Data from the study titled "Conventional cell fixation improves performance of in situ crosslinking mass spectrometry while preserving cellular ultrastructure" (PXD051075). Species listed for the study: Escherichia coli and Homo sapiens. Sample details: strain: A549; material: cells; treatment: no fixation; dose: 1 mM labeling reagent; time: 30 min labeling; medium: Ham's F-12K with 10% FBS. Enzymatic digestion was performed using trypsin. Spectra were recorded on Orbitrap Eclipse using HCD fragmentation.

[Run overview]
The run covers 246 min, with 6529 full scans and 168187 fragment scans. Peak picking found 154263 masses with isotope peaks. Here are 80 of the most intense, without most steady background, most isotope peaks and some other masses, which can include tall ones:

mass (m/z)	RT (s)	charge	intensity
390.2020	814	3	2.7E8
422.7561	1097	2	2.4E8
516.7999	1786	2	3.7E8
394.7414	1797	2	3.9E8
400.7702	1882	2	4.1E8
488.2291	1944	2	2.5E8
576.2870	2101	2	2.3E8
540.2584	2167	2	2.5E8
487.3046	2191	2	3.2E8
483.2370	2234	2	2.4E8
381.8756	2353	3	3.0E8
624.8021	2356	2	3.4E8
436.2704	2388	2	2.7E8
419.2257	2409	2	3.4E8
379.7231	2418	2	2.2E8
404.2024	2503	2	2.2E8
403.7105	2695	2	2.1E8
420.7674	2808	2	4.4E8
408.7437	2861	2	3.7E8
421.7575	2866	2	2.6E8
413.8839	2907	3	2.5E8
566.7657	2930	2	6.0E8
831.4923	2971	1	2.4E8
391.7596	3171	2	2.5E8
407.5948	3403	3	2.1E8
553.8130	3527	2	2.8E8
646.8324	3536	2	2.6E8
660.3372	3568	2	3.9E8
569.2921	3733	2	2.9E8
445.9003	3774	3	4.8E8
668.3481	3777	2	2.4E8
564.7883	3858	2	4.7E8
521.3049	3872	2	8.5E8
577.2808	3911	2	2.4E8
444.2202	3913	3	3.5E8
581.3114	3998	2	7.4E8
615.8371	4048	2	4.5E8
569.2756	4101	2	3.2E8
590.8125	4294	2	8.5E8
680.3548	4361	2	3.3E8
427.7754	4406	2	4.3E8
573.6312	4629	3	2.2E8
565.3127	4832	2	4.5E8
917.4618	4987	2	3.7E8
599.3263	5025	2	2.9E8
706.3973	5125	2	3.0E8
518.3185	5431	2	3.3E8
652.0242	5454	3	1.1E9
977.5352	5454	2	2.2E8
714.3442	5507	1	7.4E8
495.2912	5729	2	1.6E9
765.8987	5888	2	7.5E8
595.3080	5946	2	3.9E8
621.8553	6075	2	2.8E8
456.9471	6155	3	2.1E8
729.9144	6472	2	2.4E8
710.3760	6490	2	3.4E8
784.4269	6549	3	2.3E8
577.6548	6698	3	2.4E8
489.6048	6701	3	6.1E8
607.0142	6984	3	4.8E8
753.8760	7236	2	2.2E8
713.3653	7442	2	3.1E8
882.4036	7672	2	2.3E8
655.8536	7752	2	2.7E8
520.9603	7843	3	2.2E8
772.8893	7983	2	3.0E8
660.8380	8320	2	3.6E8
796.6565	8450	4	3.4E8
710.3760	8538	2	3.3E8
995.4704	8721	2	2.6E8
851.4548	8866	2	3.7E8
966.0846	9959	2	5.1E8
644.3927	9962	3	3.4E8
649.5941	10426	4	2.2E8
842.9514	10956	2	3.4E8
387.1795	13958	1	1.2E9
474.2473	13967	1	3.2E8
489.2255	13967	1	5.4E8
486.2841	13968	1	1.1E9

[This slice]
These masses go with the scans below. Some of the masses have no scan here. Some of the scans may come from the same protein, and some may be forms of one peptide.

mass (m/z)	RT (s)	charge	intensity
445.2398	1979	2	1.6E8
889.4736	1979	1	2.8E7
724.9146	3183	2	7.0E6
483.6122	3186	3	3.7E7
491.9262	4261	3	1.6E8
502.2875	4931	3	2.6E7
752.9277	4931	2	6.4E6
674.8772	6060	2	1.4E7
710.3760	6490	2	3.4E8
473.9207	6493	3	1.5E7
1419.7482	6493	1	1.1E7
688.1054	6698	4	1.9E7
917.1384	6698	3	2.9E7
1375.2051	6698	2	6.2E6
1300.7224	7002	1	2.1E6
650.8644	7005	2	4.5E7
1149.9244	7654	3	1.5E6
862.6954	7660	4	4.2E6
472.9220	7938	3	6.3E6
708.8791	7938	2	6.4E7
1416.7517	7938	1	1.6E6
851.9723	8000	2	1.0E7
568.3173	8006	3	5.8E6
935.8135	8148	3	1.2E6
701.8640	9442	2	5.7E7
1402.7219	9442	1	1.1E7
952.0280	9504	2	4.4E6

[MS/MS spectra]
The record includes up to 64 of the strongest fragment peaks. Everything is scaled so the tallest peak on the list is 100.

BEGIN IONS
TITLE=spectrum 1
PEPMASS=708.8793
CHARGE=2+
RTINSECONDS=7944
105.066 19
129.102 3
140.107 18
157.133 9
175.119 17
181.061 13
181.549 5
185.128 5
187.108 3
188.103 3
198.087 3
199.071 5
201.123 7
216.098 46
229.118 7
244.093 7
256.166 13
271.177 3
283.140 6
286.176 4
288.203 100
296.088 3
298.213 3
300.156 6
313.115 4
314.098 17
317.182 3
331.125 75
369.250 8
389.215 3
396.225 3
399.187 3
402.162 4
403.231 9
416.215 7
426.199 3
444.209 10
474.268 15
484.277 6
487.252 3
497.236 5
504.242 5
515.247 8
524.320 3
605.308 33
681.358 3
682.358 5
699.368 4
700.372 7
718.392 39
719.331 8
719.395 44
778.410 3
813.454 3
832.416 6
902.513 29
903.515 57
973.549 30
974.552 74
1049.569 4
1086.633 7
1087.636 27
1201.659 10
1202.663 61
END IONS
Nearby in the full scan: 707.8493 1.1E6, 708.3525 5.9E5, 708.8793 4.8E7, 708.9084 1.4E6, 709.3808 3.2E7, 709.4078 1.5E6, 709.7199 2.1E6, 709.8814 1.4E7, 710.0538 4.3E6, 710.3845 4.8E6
Interpretation: SQDLAK[Propionyl]IMADIR
Estimated confidence: high
Other possibilities: nothing close
From: Keratin, type I cytoskeletal 18 (KRT18, P05783) (or a close relative)
Ion assignments: int LA-CO 157.133, y1 175.119, int LA 185.128, a2 188.103, b2-H2O 198.087, b2-NH3 199.071, int DL-CO 201.123, b2 216.098, int DL 229.118, int QD 244.093, int AK[Propionyl] 256.166, y2-NH3 271.177, y2 288.203, int K[Propionyl]I 298.213, int DLA 300.156, b3-H2O 313.115, b3-NH3 314.098, b3 331.125, int LAK[Propionyl] 369.250, y3 403.231, a4 416.215, b4-H2O 426.199, b4 444.209, y4 474.268, int DLAK[Propionyl] 484.277, a5 487.252, b5-H2O 497.236, b5 515.247, y5 605.308, b6-H2O 681.358, b6 699.368, precursor-NH3^2 700.372, y6 718.392, y7 902.513, y8 973.549, y9 1086.633, y10 1201.659

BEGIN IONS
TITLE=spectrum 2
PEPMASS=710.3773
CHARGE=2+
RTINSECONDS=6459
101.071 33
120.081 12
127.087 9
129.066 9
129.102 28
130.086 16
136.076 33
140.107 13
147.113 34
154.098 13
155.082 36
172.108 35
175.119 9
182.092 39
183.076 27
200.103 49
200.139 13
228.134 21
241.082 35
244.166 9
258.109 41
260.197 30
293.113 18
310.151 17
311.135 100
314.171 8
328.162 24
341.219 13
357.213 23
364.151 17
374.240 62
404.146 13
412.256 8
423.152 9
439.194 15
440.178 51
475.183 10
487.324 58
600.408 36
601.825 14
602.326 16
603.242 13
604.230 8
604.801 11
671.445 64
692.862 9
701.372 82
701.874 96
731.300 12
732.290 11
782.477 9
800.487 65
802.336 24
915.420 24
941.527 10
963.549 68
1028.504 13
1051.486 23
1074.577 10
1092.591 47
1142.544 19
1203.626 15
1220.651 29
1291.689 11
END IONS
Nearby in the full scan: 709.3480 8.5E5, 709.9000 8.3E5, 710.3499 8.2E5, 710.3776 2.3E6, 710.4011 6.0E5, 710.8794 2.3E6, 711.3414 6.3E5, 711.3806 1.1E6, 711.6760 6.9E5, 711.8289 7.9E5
Interpretation: QAQEYEALLNIK
Estimated confidence: very high
Other possibilities: nothing close
From: Keratin, type I cytoskeletal 18 (KRT18, P05783) (or a close relative)
Ion assignments: a1 101.071, y1-H2O 129.102, y1-NH3 130.086, imm(Y) 136.076, y1 147.113, a2 172.108, b2-H2O 182.092, b2-NH3 183.076, b2 200.103, int LN-CO 200.139, int LN 228.134, int QE 258.109, y2 260.197, int EY 293.113, b3-H2O 310.151, b3-NH3 311.135, int EAL 314.171, b3 328.162, int LLN 341.219, y3-NH3 357.213, int YEA 364.151, y3 374.240, int ALLN 412.256, b4-H2O 439.194, b4-NH3 440.178, y4 487.324, y5 600.408, y10-H2O^2 601.825, y10-H2O^2 13C 602.326, b5-NH3 603.242, y6 671.445, precursor-H2O^2 701.372, precursor-H2O^2 13C 701.874, b6-H2O 731.300, b6-NH3 732.290, y7-H2O 782.477, y7 800.487, b7-H2O 802.336, b8-H2O 915.420, y8 963.549, b9-H2O 1028.504, y9-H2O 1074.577, y9 1092.591, b10-H2O 1142.544, y10-NH3 1203.626, y10 1220.651, y11 1291.689

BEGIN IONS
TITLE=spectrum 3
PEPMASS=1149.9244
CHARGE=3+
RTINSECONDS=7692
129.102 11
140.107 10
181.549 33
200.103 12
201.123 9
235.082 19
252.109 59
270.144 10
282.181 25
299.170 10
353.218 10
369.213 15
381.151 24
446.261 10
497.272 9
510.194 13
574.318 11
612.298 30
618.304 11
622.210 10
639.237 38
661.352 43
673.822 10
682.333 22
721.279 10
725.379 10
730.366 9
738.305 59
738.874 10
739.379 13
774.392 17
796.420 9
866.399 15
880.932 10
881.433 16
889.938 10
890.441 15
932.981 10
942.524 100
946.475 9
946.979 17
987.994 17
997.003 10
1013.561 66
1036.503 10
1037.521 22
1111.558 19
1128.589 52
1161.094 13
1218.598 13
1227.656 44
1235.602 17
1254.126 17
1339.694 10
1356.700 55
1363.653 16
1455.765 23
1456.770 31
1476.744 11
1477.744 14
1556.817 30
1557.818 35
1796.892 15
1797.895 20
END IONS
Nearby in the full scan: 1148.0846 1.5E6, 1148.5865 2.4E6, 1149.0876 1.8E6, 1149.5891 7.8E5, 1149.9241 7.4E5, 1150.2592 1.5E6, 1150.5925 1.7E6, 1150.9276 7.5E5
Interpretation: NHEEEVKGLQAQIASSGLTVEVDAPK[Propionyl]SQDLAK
Estimated confidence: high
Other possibilities: nothing close
From: Keratin, type I cytoskeletal 18 (KRT18, P05783) (or a close relative)
Ion assignments: y1-H2O 129.102, int QA 200.103, y2-NH3 201.123, b2-NH3 235.082, b2 252.109, int PK[Propionyl] 282.181, int GLQ 299.170, int APK[Propionyl] 353.218, int PK[Propionyl]S 369.213, b3 381.151, y4 446.261, int PK[Propionyl]SQ 497.272, b4 510.194, y5 574.318, int PK[Propionyl]SQD 612.298, b11^2 618.304, b5-NH3 622.210, b5 639.237, y6 661.352, b12-NH3^2 673.822, b12^2 682.333, b6-NH3 721.279, int PK[Propionyl]SQDL 725.379, b13-NH3^2 730.366, b6 738.305, b13^2 738.874, b13^2 13C 739.379, b14^2 774.392, b7 866.399, b17-H2O^2 880.932, b17-H2O^2 13C 881.433, b17^2 889.938, b17^2 13C 890.441, y8 942.524, b18^2 946.475, b18^2 13C 946.979, b19-H2O^2 987.994, b19^2 997.003, y9 1013.561, b9 1036.503, b20-H2O^2 1037.521, y10-NH3 1111.558, y10 1128.589, y11 1227.656, b11 1235.602, y12 1356.700, b12 1363.653, y13 1455.765, y13 13C 1456.770, b13 1476.744, b13 13C 1477.744, y14 1556.817, y14 13C 1557.818

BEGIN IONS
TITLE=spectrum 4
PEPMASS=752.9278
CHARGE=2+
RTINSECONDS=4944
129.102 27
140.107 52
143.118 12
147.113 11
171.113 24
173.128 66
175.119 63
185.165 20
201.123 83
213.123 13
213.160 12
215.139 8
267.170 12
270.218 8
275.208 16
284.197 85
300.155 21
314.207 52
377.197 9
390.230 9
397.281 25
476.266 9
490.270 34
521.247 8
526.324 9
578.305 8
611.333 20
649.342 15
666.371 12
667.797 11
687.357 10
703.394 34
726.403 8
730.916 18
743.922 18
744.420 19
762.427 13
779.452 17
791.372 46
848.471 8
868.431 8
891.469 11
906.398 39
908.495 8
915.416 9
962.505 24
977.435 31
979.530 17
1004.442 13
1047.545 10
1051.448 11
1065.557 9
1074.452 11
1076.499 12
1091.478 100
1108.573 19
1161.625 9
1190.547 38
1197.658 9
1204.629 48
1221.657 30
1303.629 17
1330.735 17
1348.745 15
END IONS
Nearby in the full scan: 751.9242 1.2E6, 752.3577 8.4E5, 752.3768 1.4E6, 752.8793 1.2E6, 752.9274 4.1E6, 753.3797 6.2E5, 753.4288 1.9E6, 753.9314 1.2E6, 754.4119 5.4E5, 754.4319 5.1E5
Interpretation: VK[Propionyl]LEAEIATYRR
Estimated confidence: high
Other possibilities: nothing close
From: Keratin, type I cytoskeletal 18 (KRT18, P05783) (or a close relative)
Ion assignments: y1 175.119, b2-NH3 267.170, b2 284.197, y6^2 390.230, b3 397.281, y8^2 490.270, b4 526.324, y4-NH3 578.305, y10^2 611.333, y5-NH3 649.342, y5 666.371, y11^2 703.394, b6 726.403, precursor-H2O^2 743.922, precursor-NH3^2 744.420, y6-NH3 762.427, y6 779.452, y7-NH3 891.469, y7 908.495, y8-NH3 962.505, y8 979.530, y9 1108.573, y10-NH3 1204.629, y10 1221.657, b11 1330.735

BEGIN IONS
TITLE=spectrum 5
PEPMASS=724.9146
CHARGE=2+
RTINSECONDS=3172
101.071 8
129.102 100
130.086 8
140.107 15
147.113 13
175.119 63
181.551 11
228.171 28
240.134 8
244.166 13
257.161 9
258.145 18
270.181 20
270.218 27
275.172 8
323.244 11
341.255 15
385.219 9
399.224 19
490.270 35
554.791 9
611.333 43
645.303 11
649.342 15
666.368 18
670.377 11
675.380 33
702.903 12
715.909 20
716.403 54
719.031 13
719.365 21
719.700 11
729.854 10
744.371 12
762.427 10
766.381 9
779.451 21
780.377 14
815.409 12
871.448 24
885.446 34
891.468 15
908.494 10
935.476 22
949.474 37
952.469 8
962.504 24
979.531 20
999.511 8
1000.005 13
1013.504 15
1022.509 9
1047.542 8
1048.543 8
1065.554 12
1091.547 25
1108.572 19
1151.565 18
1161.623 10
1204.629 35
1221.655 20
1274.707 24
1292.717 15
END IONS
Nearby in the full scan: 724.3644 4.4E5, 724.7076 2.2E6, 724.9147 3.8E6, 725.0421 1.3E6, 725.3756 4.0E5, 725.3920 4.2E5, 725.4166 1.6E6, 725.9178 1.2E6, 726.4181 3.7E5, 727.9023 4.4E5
Compared with scan 4, this peptide measures about 56.03 Da lighter. The peaks in common include that scan's y5, y6, y7, y8, y8^2, y9, y10 and y10^2. Moved by the same mass, divided by the ion's charge: scan 4's b2 to 228.171, b3 to 341.255, b6 to 670.377, b11 to 1274.707, y11^2 to 675.380.
Interpretation: VKLEAEIATYRR
Estimated confidence: very high
Other possibilities: nothing close
From: Keratin, type I cytoskeletal 18 (KRT18, P05783) (or a close relative)
Ion assignments: y1 175.119, b2 228.171, b3-H2O 323.244, b3 341.255, y8^2 490.270, y9^2 554.791, y10^2 611.333, y5-NH3 649.342, y5 666.368, b6 670.377, y11^2 675.380, precursor-H2O^2 715.909, precursor-NH3^2 716.403, y6-NH3 762.427, y6 779.451, y7-NH3 891.468, y7 908.494, y8-NH3 962.504, y8 979.531, y9-NH3 1091.547, y9 1108.572, y10-NH3 1204.629, y10 1221.655, b11 1274.707
Likely interfering peptide: IRDEMVATEQERTPLQQK (3+), giving y1 147.113, y2 275.172, b3 385.219, b5 645.303, b6 744.371, b7 815.409

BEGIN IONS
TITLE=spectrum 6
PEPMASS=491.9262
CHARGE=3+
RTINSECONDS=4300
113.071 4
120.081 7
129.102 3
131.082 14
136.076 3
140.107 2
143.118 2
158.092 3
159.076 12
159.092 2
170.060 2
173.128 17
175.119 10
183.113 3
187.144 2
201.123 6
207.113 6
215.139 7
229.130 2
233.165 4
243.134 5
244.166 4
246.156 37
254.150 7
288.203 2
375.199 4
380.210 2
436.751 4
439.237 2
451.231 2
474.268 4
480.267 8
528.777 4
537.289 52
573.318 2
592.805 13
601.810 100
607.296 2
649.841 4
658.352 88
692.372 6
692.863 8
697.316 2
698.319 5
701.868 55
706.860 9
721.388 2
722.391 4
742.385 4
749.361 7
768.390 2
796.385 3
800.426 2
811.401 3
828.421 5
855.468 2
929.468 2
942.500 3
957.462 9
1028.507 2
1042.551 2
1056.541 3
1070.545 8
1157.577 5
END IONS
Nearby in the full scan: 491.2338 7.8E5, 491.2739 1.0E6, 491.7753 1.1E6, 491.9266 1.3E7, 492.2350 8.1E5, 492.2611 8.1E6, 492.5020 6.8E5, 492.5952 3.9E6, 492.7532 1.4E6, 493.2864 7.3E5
Interpretation: ASLENSLREVEAR
Estimated confidence: very high
Other possibilities: nothing close
From: Keratin, type I cytoskeletal 18 (KRT18, P05783) (or a close relative)
Ion assignments: a2 131.082, y1-NH3 158.092, b2 159.076, int SL-CO 173.128, y1 175.119, int SL-H2O 183.113, int SL 201.123, int LE-CO 215.139, y2-NH3 229.130, int LE 243.134, a3 244.166, y2 246.156, b3-H2O 254.150, y3 375.199, y6^2 380.210, y7^2 436.751, y11^3 439.237, y4 474.268, y8^2 480.267, y9-NH3^2 528.777, y9^2 537.289, y10-H2O^2 592.805, y10^2 601.810, y11-NH3^2 649.841, y11^2 658.352, y12-H2O^2 692.863, y12^2 701.868, y6-NH3 742.385, y7-NH3 855.468, y8-NH3 942.500, y9-NH3 1056.541

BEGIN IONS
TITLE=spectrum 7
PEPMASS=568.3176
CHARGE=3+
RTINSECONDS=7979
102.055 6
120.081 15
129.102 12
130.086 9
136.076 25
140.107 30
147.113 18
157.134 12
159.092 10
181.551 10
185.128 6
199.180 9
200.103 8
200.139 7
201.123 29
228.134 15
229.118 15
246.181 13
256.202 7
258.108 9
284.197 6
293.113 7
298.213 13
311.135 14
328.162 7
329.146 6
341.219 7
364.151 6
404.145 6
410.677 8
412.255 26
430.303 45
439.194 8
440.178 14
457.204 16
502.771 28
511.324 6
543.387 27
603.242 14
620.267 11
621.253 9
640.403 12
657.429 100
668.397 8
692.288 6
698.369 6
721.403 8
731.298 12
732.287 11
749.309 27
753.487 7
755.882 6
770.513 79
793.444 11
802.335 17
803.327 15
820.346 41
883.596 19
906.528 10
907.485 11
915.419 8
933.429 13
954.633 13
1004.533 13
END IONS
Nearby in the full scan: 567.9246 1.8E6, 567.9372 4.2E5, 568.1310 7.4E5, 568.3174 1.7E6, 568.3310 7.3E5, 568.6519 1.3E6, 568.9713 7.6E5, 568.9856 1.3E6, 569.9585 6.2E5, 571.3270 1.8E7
Relative to scan 2, this peptide measures about 283.19 Da heavier. The peaks in common include that scan's b2, b3 and y1. Moved by the same mass: scan 2's y2 to 543.387 (y4 here), y3 to 657.429 (y5 here), y4 to 770.513 (y6 here), y5 to 883.596 (y7 here), y6 to 954.633 (y8 here).
Interpretation: QAQEYEALLNIK[Propionyl]VK
Estimated confidence: high
Other possibilities: nothing close
From: Keratin, type I cytoskeletal 18 (KRT18, P05783) (or a close relative)
Ion assignments: imm(E) 102.055, y1-H2O 129.102, y1-NH3 130.086, imm(Y) 136.076, y1 147.113, int AL-CO 157.134, int AL 185.128, b2 200.103, int LN-CO 200.139, int LN 228.134, y2 246.181, int K[Propionyl]V-CO 256.202, int QE 258.108, int K[Propionyl]V 284.197, int EY 293.113, int IK[Propionyl] 298.213, b3-NH3 311.135, b3 328.162, int AQE 329.146, int LLN 341.219, int YEA 364.151, int NIK[Propionyl] 412.255, y3 430.303, b4-H2O 439.194, b4-NH3 440.178, b4 457.204, int NIK[Propionyl]V 511.324, y4 543.387, b5-NH3 603.242, b5 620.267, y5-NH3 640.403, y5 657.429, b6-H2O 731.298, b6-NH3 732.287, b6 749.309, y6-NH3 753.487, y6 770.513, b7-H2O 802.335, b7-NH3 803.327, b7 820.346, y7 883.596, b8-H2O 915.419, b8 933.429, y8 954.633

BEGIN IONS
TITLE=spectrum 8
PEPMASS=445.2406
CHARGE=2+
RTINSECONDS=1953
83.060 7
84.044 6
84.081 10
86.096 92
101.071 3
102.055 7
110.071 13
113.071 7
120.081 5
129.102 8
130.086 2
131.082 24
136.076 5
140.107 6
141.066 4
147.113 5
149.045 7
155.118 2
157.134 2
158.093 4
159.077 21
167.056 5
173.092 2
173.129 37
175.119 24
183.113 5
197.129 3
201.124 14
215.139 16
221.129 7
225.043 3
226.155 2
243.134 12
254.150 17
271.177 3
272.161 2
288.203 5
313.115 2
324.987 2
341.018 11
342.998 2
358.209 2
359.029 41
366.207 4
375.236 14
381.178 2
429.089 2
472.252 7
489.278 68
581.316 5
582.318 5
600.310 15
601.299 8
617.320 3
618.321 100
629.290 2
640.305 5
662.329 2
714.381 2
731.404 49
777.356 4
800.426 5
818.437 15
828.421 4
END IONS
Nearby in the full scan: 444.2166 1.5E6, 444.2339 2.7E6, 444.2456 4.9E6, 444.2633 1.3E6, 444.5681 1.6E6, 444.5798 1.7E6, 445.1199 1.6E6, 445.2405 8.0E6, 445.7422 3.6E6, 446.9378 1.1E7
Compared with scan 6, the neutral mass is about 584.29 Da lighter. The peaks in common include scan 6's b2 and y1. Shifted by that mass, divided by the ion's charge: scan 6's y11^2 to 366.207 (y6^2 here).
Interpretation: ASLENSLR
Estimated confidence: very high
Other possibilities: nothing close
From: Keratin, type I cytoskeletal 18 (KRT18, P05783) (or a close relative)
Ion assignments: imm(E-H2O) 84.044, imm(L/I) 86.096, imm(E) 102.055, a2 131.082, b2-H2O 141.066, y1-NH3 158.093, b2 159.077, int SL-CO 173.129, y1 175.119, int SL-H2O 183.113, int SL 201.124, int LE-CO 215.139, int LE 243.134, b3-H2O 254.150, y2-NH3 271.177, b3 272.161, y2 288.203, y3-NH3 358.209, y6^2 366.207, y3 375.236, y4-NH3 472.252, y4 489.278, y5-H2O 600.310, y5-NH3 601.299, y5 618.321, y6-NH3 714.381, y6 731.404, y7-H2O 800.426, y7 818.437

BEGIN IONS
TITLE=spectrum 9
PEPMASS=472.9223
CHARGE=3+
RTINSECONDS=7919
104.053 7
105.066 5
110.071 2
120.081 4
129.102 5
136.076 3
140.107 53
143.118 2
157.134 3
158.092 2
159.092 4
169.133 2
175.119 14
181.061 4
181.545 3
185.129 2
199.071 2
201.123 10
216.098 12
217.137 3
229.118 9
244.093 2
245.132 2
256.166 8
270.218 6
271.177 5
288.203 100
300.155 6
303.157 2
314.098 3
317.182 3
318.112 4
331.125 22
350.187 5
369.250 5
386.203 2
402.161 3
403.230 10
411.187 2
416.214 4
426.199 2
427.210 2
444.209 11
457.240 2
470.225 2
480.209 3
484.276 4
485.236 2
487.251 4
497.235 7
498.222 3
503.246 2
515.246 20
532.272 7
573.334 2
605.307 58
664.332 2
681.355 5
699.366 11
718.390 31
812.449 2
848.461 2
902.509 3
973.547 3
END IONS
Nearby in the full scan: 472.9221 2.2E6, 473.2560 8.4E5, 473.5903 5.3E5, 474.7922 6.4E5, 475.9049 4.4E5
The same neutral mass as scan 1, in a different charge state and at about the same time. Recurring here: scan 1's b6, y1, y2, y3, y5, y6, y7 and y8.
Interpretation: SQDLAK[Propionyl]IMADIR
Estimated confidence: high
Other possibilities: nothing close
From: Keratin, type I cytoskeletal 18 (KRT18, P05783) (or a close relative)
Ion assignments: imm(M) 104.053, int LA-CO 157.134, y1-NH3 158.092, y1 175.119, int LA 185.129, b2-NH3 199.071, int DL-CO 201.123, b2 216.098, int IM-CO 217.137, int DL 229.118, int QD 244.093, int IM 245.132, int AK[Propionyl] 256.166, y2-NH3 271.177, y2 288.203, int DLA 300.155, y5^2 303.157, b3-NH3 314.098, int MAD 318.112, b3 331.125, b6^2 350.187, int LAK[Propionyl] 369.250, y3-NH3 386.203, y3 403.230, a4 416.214, b4-H2O 426.199, b4 444.209, y4-NH3 457.240, int DLAK[Propionyl] 484.276, a5 487.251, b5-H2O 497.235, b5-NH3 498.222, b5 515.246, y5 605.307, b6-H2O 681.355, b6 699.366, y6 718.390, b7 812.449, y7 902.509, y8 973.547

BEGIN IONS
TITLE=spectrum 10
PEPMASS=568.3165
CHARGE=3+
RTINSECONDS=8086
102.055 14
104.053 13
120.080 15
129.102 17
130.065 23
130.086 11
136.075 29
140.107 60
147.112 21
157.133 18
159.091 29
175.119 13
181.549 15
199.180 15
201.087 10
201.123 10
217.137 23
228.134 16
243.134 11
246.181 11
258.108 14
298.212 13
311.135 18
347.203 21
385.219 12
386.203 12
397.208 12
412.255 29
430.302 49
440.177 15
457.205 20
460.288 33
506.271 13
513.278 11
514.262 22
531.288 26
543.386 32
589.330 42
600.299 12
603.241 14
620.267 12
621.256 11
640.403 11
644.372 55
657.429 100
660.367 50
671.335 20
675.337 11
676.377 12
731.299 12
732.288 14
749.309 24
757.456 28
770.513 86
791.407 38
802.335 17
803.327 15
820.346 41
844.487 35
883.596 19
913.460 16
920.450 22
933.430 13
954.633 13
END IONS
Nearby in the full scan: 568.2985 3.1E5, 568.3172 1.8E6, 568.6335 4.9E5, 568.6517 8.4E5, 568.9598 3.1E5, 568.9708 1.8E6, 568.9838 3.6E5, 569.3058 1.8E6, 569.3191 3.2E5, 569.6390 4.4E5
Same precursor as scan 7, but 2 min later. Recurring here: scan 7's y1, y2, y3, y4, y5, y6, y7 and y8.
Interpretation: QAQEYEALLNIK[Propionyl]VK
Estimated confidence: high
Other possibilities: nothing close
From: Keratin, type I cytoskeletal 18 (KRT18, P05783) (or a close relative)
Ion assignments: imm(E) 102.055, y1-H2O 129.102, y1-NH3 130.086, imm(Y) 136.075, y1 147.112, int EA 201.087, int LN 228.134, y2 246.181, int QE 258.108, int IK[Propionyl] 298.212, b3-NH3 311.135, int NIK[Propionyl] 412.255, y3 430.302, b4-NH3 440.177, b4 457.205, y4 543.386, b5-NH3 603.241, b5 620.267, y5-NH3 640.403, y5 657.429, b6-H2O 731.299, b6-NH3 732.288, b6 749.309, y6 770.513, b7-H2O 802.335, b7-NH3 803.327, b7 820.346, y7 883.596, b8 933.430, y8 954.633

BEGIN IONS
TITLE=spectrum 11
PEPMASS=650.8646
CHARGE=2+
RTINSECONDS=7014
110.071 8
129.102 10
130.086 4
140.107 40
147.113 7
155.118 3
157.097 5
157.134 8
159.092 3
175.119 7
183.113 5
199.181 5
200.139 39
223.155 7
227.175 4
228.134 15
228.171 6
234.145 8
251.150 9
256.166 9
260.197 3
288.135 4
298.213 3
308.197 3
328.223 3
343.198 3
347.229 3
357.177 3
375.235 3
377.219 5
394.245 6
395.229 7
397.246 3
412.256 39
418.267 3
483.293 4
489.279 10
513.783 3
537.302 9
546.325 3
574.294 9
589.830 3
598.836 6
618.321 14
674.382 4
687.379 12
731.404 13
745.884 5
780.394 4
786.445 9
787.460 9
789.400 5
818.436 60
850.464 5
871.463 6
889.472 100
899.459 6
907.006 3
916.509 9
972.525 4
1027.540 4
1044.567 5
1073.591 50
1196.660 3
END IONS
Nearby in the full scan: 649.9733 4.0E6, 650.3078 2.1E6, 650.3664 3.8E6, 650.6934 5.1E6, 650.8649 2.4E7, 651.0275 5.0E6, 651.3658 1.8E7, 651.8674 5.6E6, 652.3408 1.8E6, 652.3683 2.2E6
Relative to scan 8, the neutral mass is about 411.25 Da heavier. The peaks in common include that scan's y1, y3, y4, y5, y6 and y7.
Interpretation: NLK[Propionyl]ASLENSLR
Estimated confidence: high
Other possibilities: nothing close
From: Keratin, type I cytoskeletal 18 (KRT18, P05783) (or a close relative)
Ion assignments: y1 175.119, a2 200.139, b2 228.134, int K[Propionyl]A-CO 228.171, int K[Propionyl]A 256.166, int LK[Propionyl] 298.213, int K[Propionyl]AS 343.198, int LEN 357.177, y3 375.235, b3-H2O 394.245, b3-NH3 395.229, b3 412.256, b4 483.293, y4 489.279, y9^2 537.302, y5 618.321, y6 731.404, y7 818.436, y8-H2O 871.463, y8 889.472, y9 1073.591

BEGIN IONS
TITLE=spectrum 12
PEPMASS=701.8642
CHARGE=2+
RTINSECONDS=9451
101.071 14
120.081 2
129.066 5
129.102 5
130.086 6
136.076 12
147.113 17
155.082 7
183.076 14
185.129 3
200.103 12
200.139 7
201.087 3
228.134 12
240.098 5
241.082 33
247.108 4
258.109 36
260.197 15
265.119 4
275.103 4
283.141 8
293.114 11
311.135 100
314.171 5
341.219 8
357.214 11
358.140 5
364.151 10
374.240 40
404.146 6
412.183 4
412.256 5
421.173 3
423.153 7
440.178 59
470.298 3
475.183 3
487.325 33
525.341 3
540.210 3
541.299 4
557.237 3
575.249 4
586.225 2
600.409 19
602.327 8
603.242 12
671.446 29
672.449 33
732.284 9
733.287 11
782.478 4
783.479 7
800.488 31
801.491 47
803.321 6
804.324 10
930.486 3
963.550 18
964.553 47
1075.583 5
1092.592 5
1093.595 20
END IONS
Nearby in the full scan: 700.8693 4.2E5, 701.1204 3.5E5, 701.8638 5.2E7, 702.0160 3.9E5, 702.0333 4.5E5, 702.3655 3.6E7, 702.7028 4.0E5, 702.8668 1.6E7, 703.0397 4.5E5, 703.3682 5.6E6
Relative to scan 2, this peptide measures about 17.03 Da lighter. Recurring here: that scan's y2, y3, y4, y5, y6, y7, y8 and y9. Shifted by that mass: scan 2's b2 to 183.076, b3 to 311.135.
Interpretation: [Gln->pyro-Glu]-QAQEYEALLNIK
Estimated confidence: very high
Other possibilities: nothing close
From: Keratin, type I cytoskeletal 18 (KRT18, P05783) (or a close relative)
Ion assignments: imm(Q) 101.071, y1-H2O 129.102, y1-NH3 130.086, imm(Y) 136.076, y1 147.113, a2 155.082, b2 183.076, int AL 185.129, int AQ 200.103, int LN-CO 200.139, int EA 201.087, int LN 228.134, int QE-H2O 240.098, int QE 258.109, y2 260.197, int EY-CO 265.119, int EY-H2O 275.103, a3 283.141, int EY 293.114, b3 311.135, int EAL 314.171, int LLN 341.219, y3-NH3 357.214, int YEA 364.151, y3 374.240, a4 412.183, int ALLN 412.256, int QEY 421.173, b4-NH3 423.153, b4 440.178, y4-NH3 470.298, y4 487.325, a5 575.249, y5 600.409, b5 603.242, y6 671.446, b6 732.284, y7-H2O 782.478, y7 800.488, b7 803.321, y8 963.550, y9 1092.592

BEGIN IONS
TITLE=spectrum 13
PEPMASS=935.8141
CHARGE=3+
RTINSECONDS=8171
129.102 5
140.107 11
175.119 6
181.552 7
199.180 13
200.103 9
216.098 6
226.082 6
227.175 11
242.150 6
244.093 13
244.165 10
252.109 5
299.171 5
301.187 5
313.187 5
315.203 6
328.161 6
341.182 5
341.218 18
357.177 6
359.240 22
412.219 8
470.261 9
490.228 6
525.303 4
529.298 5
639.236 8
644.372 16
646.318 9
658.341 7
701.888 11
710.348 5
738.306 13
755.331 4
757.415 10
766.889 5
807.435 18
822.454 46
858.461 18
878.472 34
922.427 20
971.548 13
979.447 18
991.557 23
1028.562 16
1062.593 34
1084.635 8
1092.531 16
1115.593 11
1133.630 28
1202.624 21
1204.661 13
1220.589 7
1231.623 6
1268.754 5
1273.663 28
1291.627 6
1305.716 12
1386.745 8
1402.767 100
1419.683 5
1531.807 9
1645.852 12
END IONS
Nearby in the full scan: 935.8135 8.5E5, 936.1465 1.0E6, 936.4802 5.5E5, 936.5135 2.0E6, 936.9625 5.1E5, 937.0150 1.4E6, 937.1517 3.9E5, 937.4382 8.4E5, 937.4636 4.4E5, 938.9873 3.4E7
Against scan 3, this peptide measures about 642.33 Da lighter. Shared peaks include that scan's b2, b5 and b6.
Interpretation: NHEEEVK[Propionyl]GLQAQIASSGLTVEVDAPK
Estimated confidence: high
Other possibilities: nothing close
From: Keratin, type I cytoskeletal 18 (KRT18, P05783) (or a close relative)
Ion assignments: y1-H2O 129.102, y2 244.165, b2 252.109, int GLQ 299.171, int LQA 313.187, y3 315.203, int QAQ 328.161, int VK[Propionyl]G 341.218, y4-H2O 412.219, int EVK[Propionyl]G 470.261, b8^2 490.228, y5 529.298, b5 639.236, b11^2 646.318, y6 658.341, b12^2 710.348, b6 738.306, y7 757.415, b13^2 766.889, y8 858.461, b7 922.427, y9 971.548, b8 979.447, y10 1028.562, b9 1092.531, y11 1115.593, y12 1202.624, b10 1220.589, y13 1273.663, b11 1291.627, y14 1386.745, b12 1419.683

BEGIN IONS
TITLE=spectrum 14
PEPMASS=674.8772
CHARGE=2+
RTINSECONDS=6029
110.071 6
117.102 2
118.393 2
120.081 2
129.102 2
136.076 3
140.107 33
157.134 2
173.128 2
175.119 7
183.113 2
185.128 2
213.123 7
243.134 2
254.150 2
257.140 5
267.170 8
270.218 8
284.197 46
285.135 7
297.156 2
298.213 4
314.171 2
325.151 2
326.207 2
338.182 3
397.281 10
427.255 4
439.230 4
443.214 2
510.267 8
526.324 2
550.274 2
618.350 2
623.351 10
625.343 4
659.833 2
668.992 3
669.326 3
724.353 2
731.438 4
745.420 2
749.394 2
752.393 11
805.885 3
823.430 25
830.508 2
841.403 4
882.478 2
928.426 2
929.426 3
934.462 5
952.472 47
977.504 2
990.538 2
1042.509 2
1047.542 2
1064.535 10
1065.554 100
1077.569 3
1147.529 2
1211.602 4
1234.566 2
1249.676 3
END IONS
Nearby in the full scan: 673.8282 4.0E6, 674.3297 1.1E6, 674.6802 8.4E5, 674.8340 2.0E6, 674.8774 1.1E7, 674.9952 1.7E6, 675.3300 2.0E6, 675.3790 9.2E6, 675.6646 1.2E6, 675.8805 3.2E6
Against scan 4, the neutral mass is about 156.10 Da lighter. Shared peaks include that scan's b2, b3, b4 and y1. Moved by the same mass: scan 4's y5 to 510.267 (y4 here), y6 to 623.351 (y5 here), y7 to 752.393 (y6 here), y8 to 823.430 (y7 here), y9 to 952.472 (y8 here).
Interpretation: VK[Propionyl]LEAEIATYR
Estimated confidence: high
Other possibilities: nothing close
From: Keratin, type I cytoskeletal 18 (KRT18, P05783) (or a close relative)
Ion assignments: imm(Y) 136.076, int IA-CO 157.134, y1 175.119, int IA 185.128, int LE 243.134, b2-NH3 267.170, int K[Propionyl]L-CO 270.218, b2 284.197, int K[Propionyl]L 298.213, int LEA 314.171, y2 338.182, b3 397.281, int K[Propionyl]LE 427.255, y3 439.230, int LEAE 443.214, y4 510.267, b4 526.324, y5 623.351, y10^2 625.343, y6 752.393, y7 823.430, y8-H2O 934.462, y8 952.472, y9-H2O 1047.542, y9 1065.554, y10 1249.676

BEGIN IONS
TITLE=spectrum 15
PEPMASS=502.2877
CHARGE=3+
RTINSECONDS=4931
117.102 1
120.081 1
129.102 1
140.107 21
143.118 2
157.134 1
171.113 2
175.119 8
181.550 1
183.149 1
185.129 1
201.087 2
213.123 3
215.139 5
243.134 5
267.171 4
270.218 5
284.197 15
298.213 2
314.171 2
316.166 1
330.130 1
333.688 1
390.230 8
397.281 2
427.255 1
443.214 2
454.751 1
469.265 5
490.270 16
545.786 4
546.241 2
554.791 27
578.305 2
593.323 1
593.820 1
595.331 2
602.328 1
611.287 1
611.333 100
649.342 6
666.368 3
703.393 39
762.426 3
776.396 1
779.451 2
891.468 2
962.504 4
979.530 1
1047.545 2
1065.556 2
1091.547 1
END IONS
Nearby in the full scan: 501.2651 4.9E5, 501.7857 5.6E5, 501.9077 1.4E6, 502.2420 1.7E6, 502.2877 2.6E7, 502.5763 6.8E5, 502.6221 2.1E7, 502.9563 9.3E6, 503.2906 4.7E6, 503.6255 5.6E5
Same neutral mass as scan 4, at another charge and at about the same time. Shared peaks include scan 4's y1, y5, y6, y6^2, y8, y8^2, y10^2 and y11^2.
Interpretation: VK[Propionyl]LEAEIATYRR
Estimated confidence: high
Other possibilities: nothing close
From: Keratin, type I cytoskeletal 18 (KRT18, P05783) (or a close relative)
Ion assignments: int IA-CO 157.134, y1 175.119, int IA 185.129, int EA 201.087, int LE-CO 215.139, int LE 243.134, b2-NH3 267.171, int K[Propionyl]L-CO 270.218, b2 284.197, int K[Propionyl]L 298.213, int LEA 314.171, int EAE 330.130, y5^2 333.688, y6^2 390.230, b3 397.281, int K[Propionyl]LE 427.255, int LEAE 443.214, y7^2 454.751, y11^3 469.265, y8^2 490.270, y9-H2O^2 545.786, y9^2 554.791, y4-NH3 578.305, y4 595.331, y10-H2O^2 602.328, y10^2 611.333, y5-NH3 649.342, y5 666.368, y11^2 703.393, y6-NH3 762.426, y6 779.451, y7-NH3 891.468, y8-NH3 962.504, y8 979.530, y9-NH3 1091.547

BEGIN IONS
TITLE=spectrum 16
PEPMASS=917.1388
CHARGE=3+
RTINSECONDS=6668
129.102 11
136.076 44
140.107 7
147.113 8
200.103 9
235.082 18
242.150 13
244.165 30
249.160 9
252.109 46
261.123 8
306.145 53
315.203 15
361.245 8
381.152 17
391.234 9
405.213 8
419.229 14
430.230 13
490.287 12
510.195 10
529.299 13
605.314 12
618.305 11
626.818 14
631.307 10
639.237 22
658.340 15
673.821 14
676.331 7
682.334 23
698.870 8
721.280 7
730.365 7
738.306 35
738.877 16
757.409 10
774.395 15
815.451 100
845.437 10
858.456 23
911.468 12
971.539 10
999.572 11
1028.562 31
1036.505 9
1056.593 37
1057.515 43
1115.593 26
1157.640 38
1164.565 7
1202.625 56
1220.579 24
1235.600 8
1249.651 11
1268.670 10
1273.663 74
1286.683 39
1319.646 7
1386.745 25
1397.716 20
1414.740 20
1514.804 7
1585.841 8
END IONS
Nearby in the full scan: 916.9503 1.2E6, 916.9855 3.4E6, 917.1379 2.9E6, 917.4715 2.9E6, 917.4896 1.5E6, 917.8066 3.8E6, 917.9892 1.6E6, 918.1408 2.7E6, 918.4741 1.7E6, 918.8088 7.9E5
Against scan 13, this peptide measures about 56.03 Da lighter. Recurring here: scan 13's y7, y8, y9, y10, y11, y12, y13 and y14. Moved by the same mass, divided by the ion's charge: that scan's b9 to 1036.505, b10 to 1164.565, b11 to 1235.600, b11^2 to 618.305, b12^2 to 682.334.
Interpretation: NHEEEVKGLQAQIASSGLTVEVDAPK
Estimated confidence: very high
Other possibilities: nothing close
From: Keratin, type I cytoskeletal 18 (KRT18, P05783) (or a close relative)
Ion assignments: y1-H2O 129.102, y1 147.113, int QA 200.103, b2-NH3 235.082, int LQ 242.150, y2 244.165, b2 252.109, y3 315.203, b3 381.152, y4 430.230, b4 510.195, y5 529.299, b11^2 618.305, b5 639.237, y6 658.340, b12-NH3^2 673.821, b12^2 682.334, b6-NH3 721.280, b13-NH3^2 730.365, b6 738.306, b13^2 738.877, y7 757.409, b14^2 774.395, y8 858.456, precursor-NH3^3 911.468, y9 971.539, y10 1028.562, b9 1036.505, y11 1115.593, b10 1164.565, y12 1202.625, b11 1235.600, y24^2 1249.651, y13 1273.663, y14 1386.745, y15 1514.804, y16 1585.841

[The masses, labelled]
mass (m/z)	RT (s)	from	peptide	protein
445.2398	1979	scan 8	ASLENSLR	KRT18 (or a close relative)
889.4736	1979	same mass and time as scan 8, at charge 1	ASLENSLR	KRT18 (or a close relative)
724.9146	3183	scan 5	VKLEAEIATYRR	KRT18 (or a close relative)
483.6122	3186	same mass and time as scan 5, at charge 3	VKLEAEIATYRR	KRT18 (or a close relative)
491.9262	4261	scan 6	ASLENSLREVEAR	KRT18 (or a close relative)
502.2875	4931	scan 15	VK[Propionyl]LEAEIATYRR	KRT18 (or a close relative)
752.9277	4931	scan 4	VK[Propionyl]LEAEIATYRR	KRT18 (or a close relative)
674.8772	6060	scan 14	VK[Propionyl]LEAEIATYR	KRT18 (or a close relative)
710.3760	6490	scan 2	QAQEYEALLNIK	KRT18 (or a close relative)
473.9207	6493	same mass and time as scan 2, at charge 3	QAQEYEALLNIK	KRT18 (or a close relative)
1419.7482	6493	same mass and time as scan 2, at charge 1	QAQEYEALLNIK	KRT18 (or a close relative)
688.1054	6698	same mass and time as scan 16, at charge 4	NHEEEVKGLQAQIASSGLTVEVDAPK	KRT18 (or a close relative)
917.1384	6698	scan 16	NHEEEVKGLQAQIASSGLTVEVDAPK	KRT18 (or a close relative)
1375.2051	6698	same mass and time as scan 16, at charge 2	NHEEEVKGLQAQIASSGLTVEVDAPK	KRT18 (or a close relative)
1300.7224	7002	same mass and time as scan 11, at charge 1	NLK[Propionyl]ASLENSLR	KRT18 (or a close relative)
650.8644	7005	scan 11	NLK[Propionyl]ASLENSLR	KRT18 (or a close relative)
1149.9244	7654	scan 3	NHEEEVKGLQAQIASSGLTVEVDAPK[Propionyl]SQDLAK	KRT18 (or a close relative)
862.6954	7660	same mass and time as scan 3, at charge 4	NHEEEVKGLQAQIASSGLTVEVDAPK[Propionyl]SQDLAK	KRT18 (or a close relative)
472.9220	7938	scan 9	SQDLAK[Propionyl]IMADIR	KRT18 (or a close relative)
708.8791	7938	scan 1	SQDLAK[Propionyl]IMADIR	KRT18 (or a close relative)
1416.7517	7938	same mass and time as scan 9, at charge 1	SQDLAK[Propionyl]IMADIR	KRT18 (or a close relative)
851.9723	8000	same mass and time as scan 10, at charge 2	QAQEYEALLNIK[Propionyl]VK	KRT18 (or a close relative)
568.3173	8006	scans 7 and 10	QAQEYEALLNIK[Propionyl]VK	KRT18 (or a close relative)
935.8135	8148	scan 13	NHEEEVK[Propionyl]GLQAQIASSGLTVEVDAPK	KRT18 (or a close relative)
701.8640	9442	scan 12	[Gln->pyro-Glu]-QAQEYEALLNIK	KRT18 (or a close relative)
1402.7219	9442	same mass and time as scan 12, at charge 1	[Gln->pyro-Glu]-QAQEYEALLNIK	KRT18 (or a close relative)
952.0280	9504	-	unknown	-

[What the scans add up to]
- Scans 1, 2, 3, 4, 5, 6, 7, 8, 9, 10, 11, 12, 13, 14, 15 and 16: 10 peptides of Keratin, type I cytoskeletal 18 (KRT18, P05783). These scans cover residues 216-253, 315-330 and 359-382 of its 430 residues.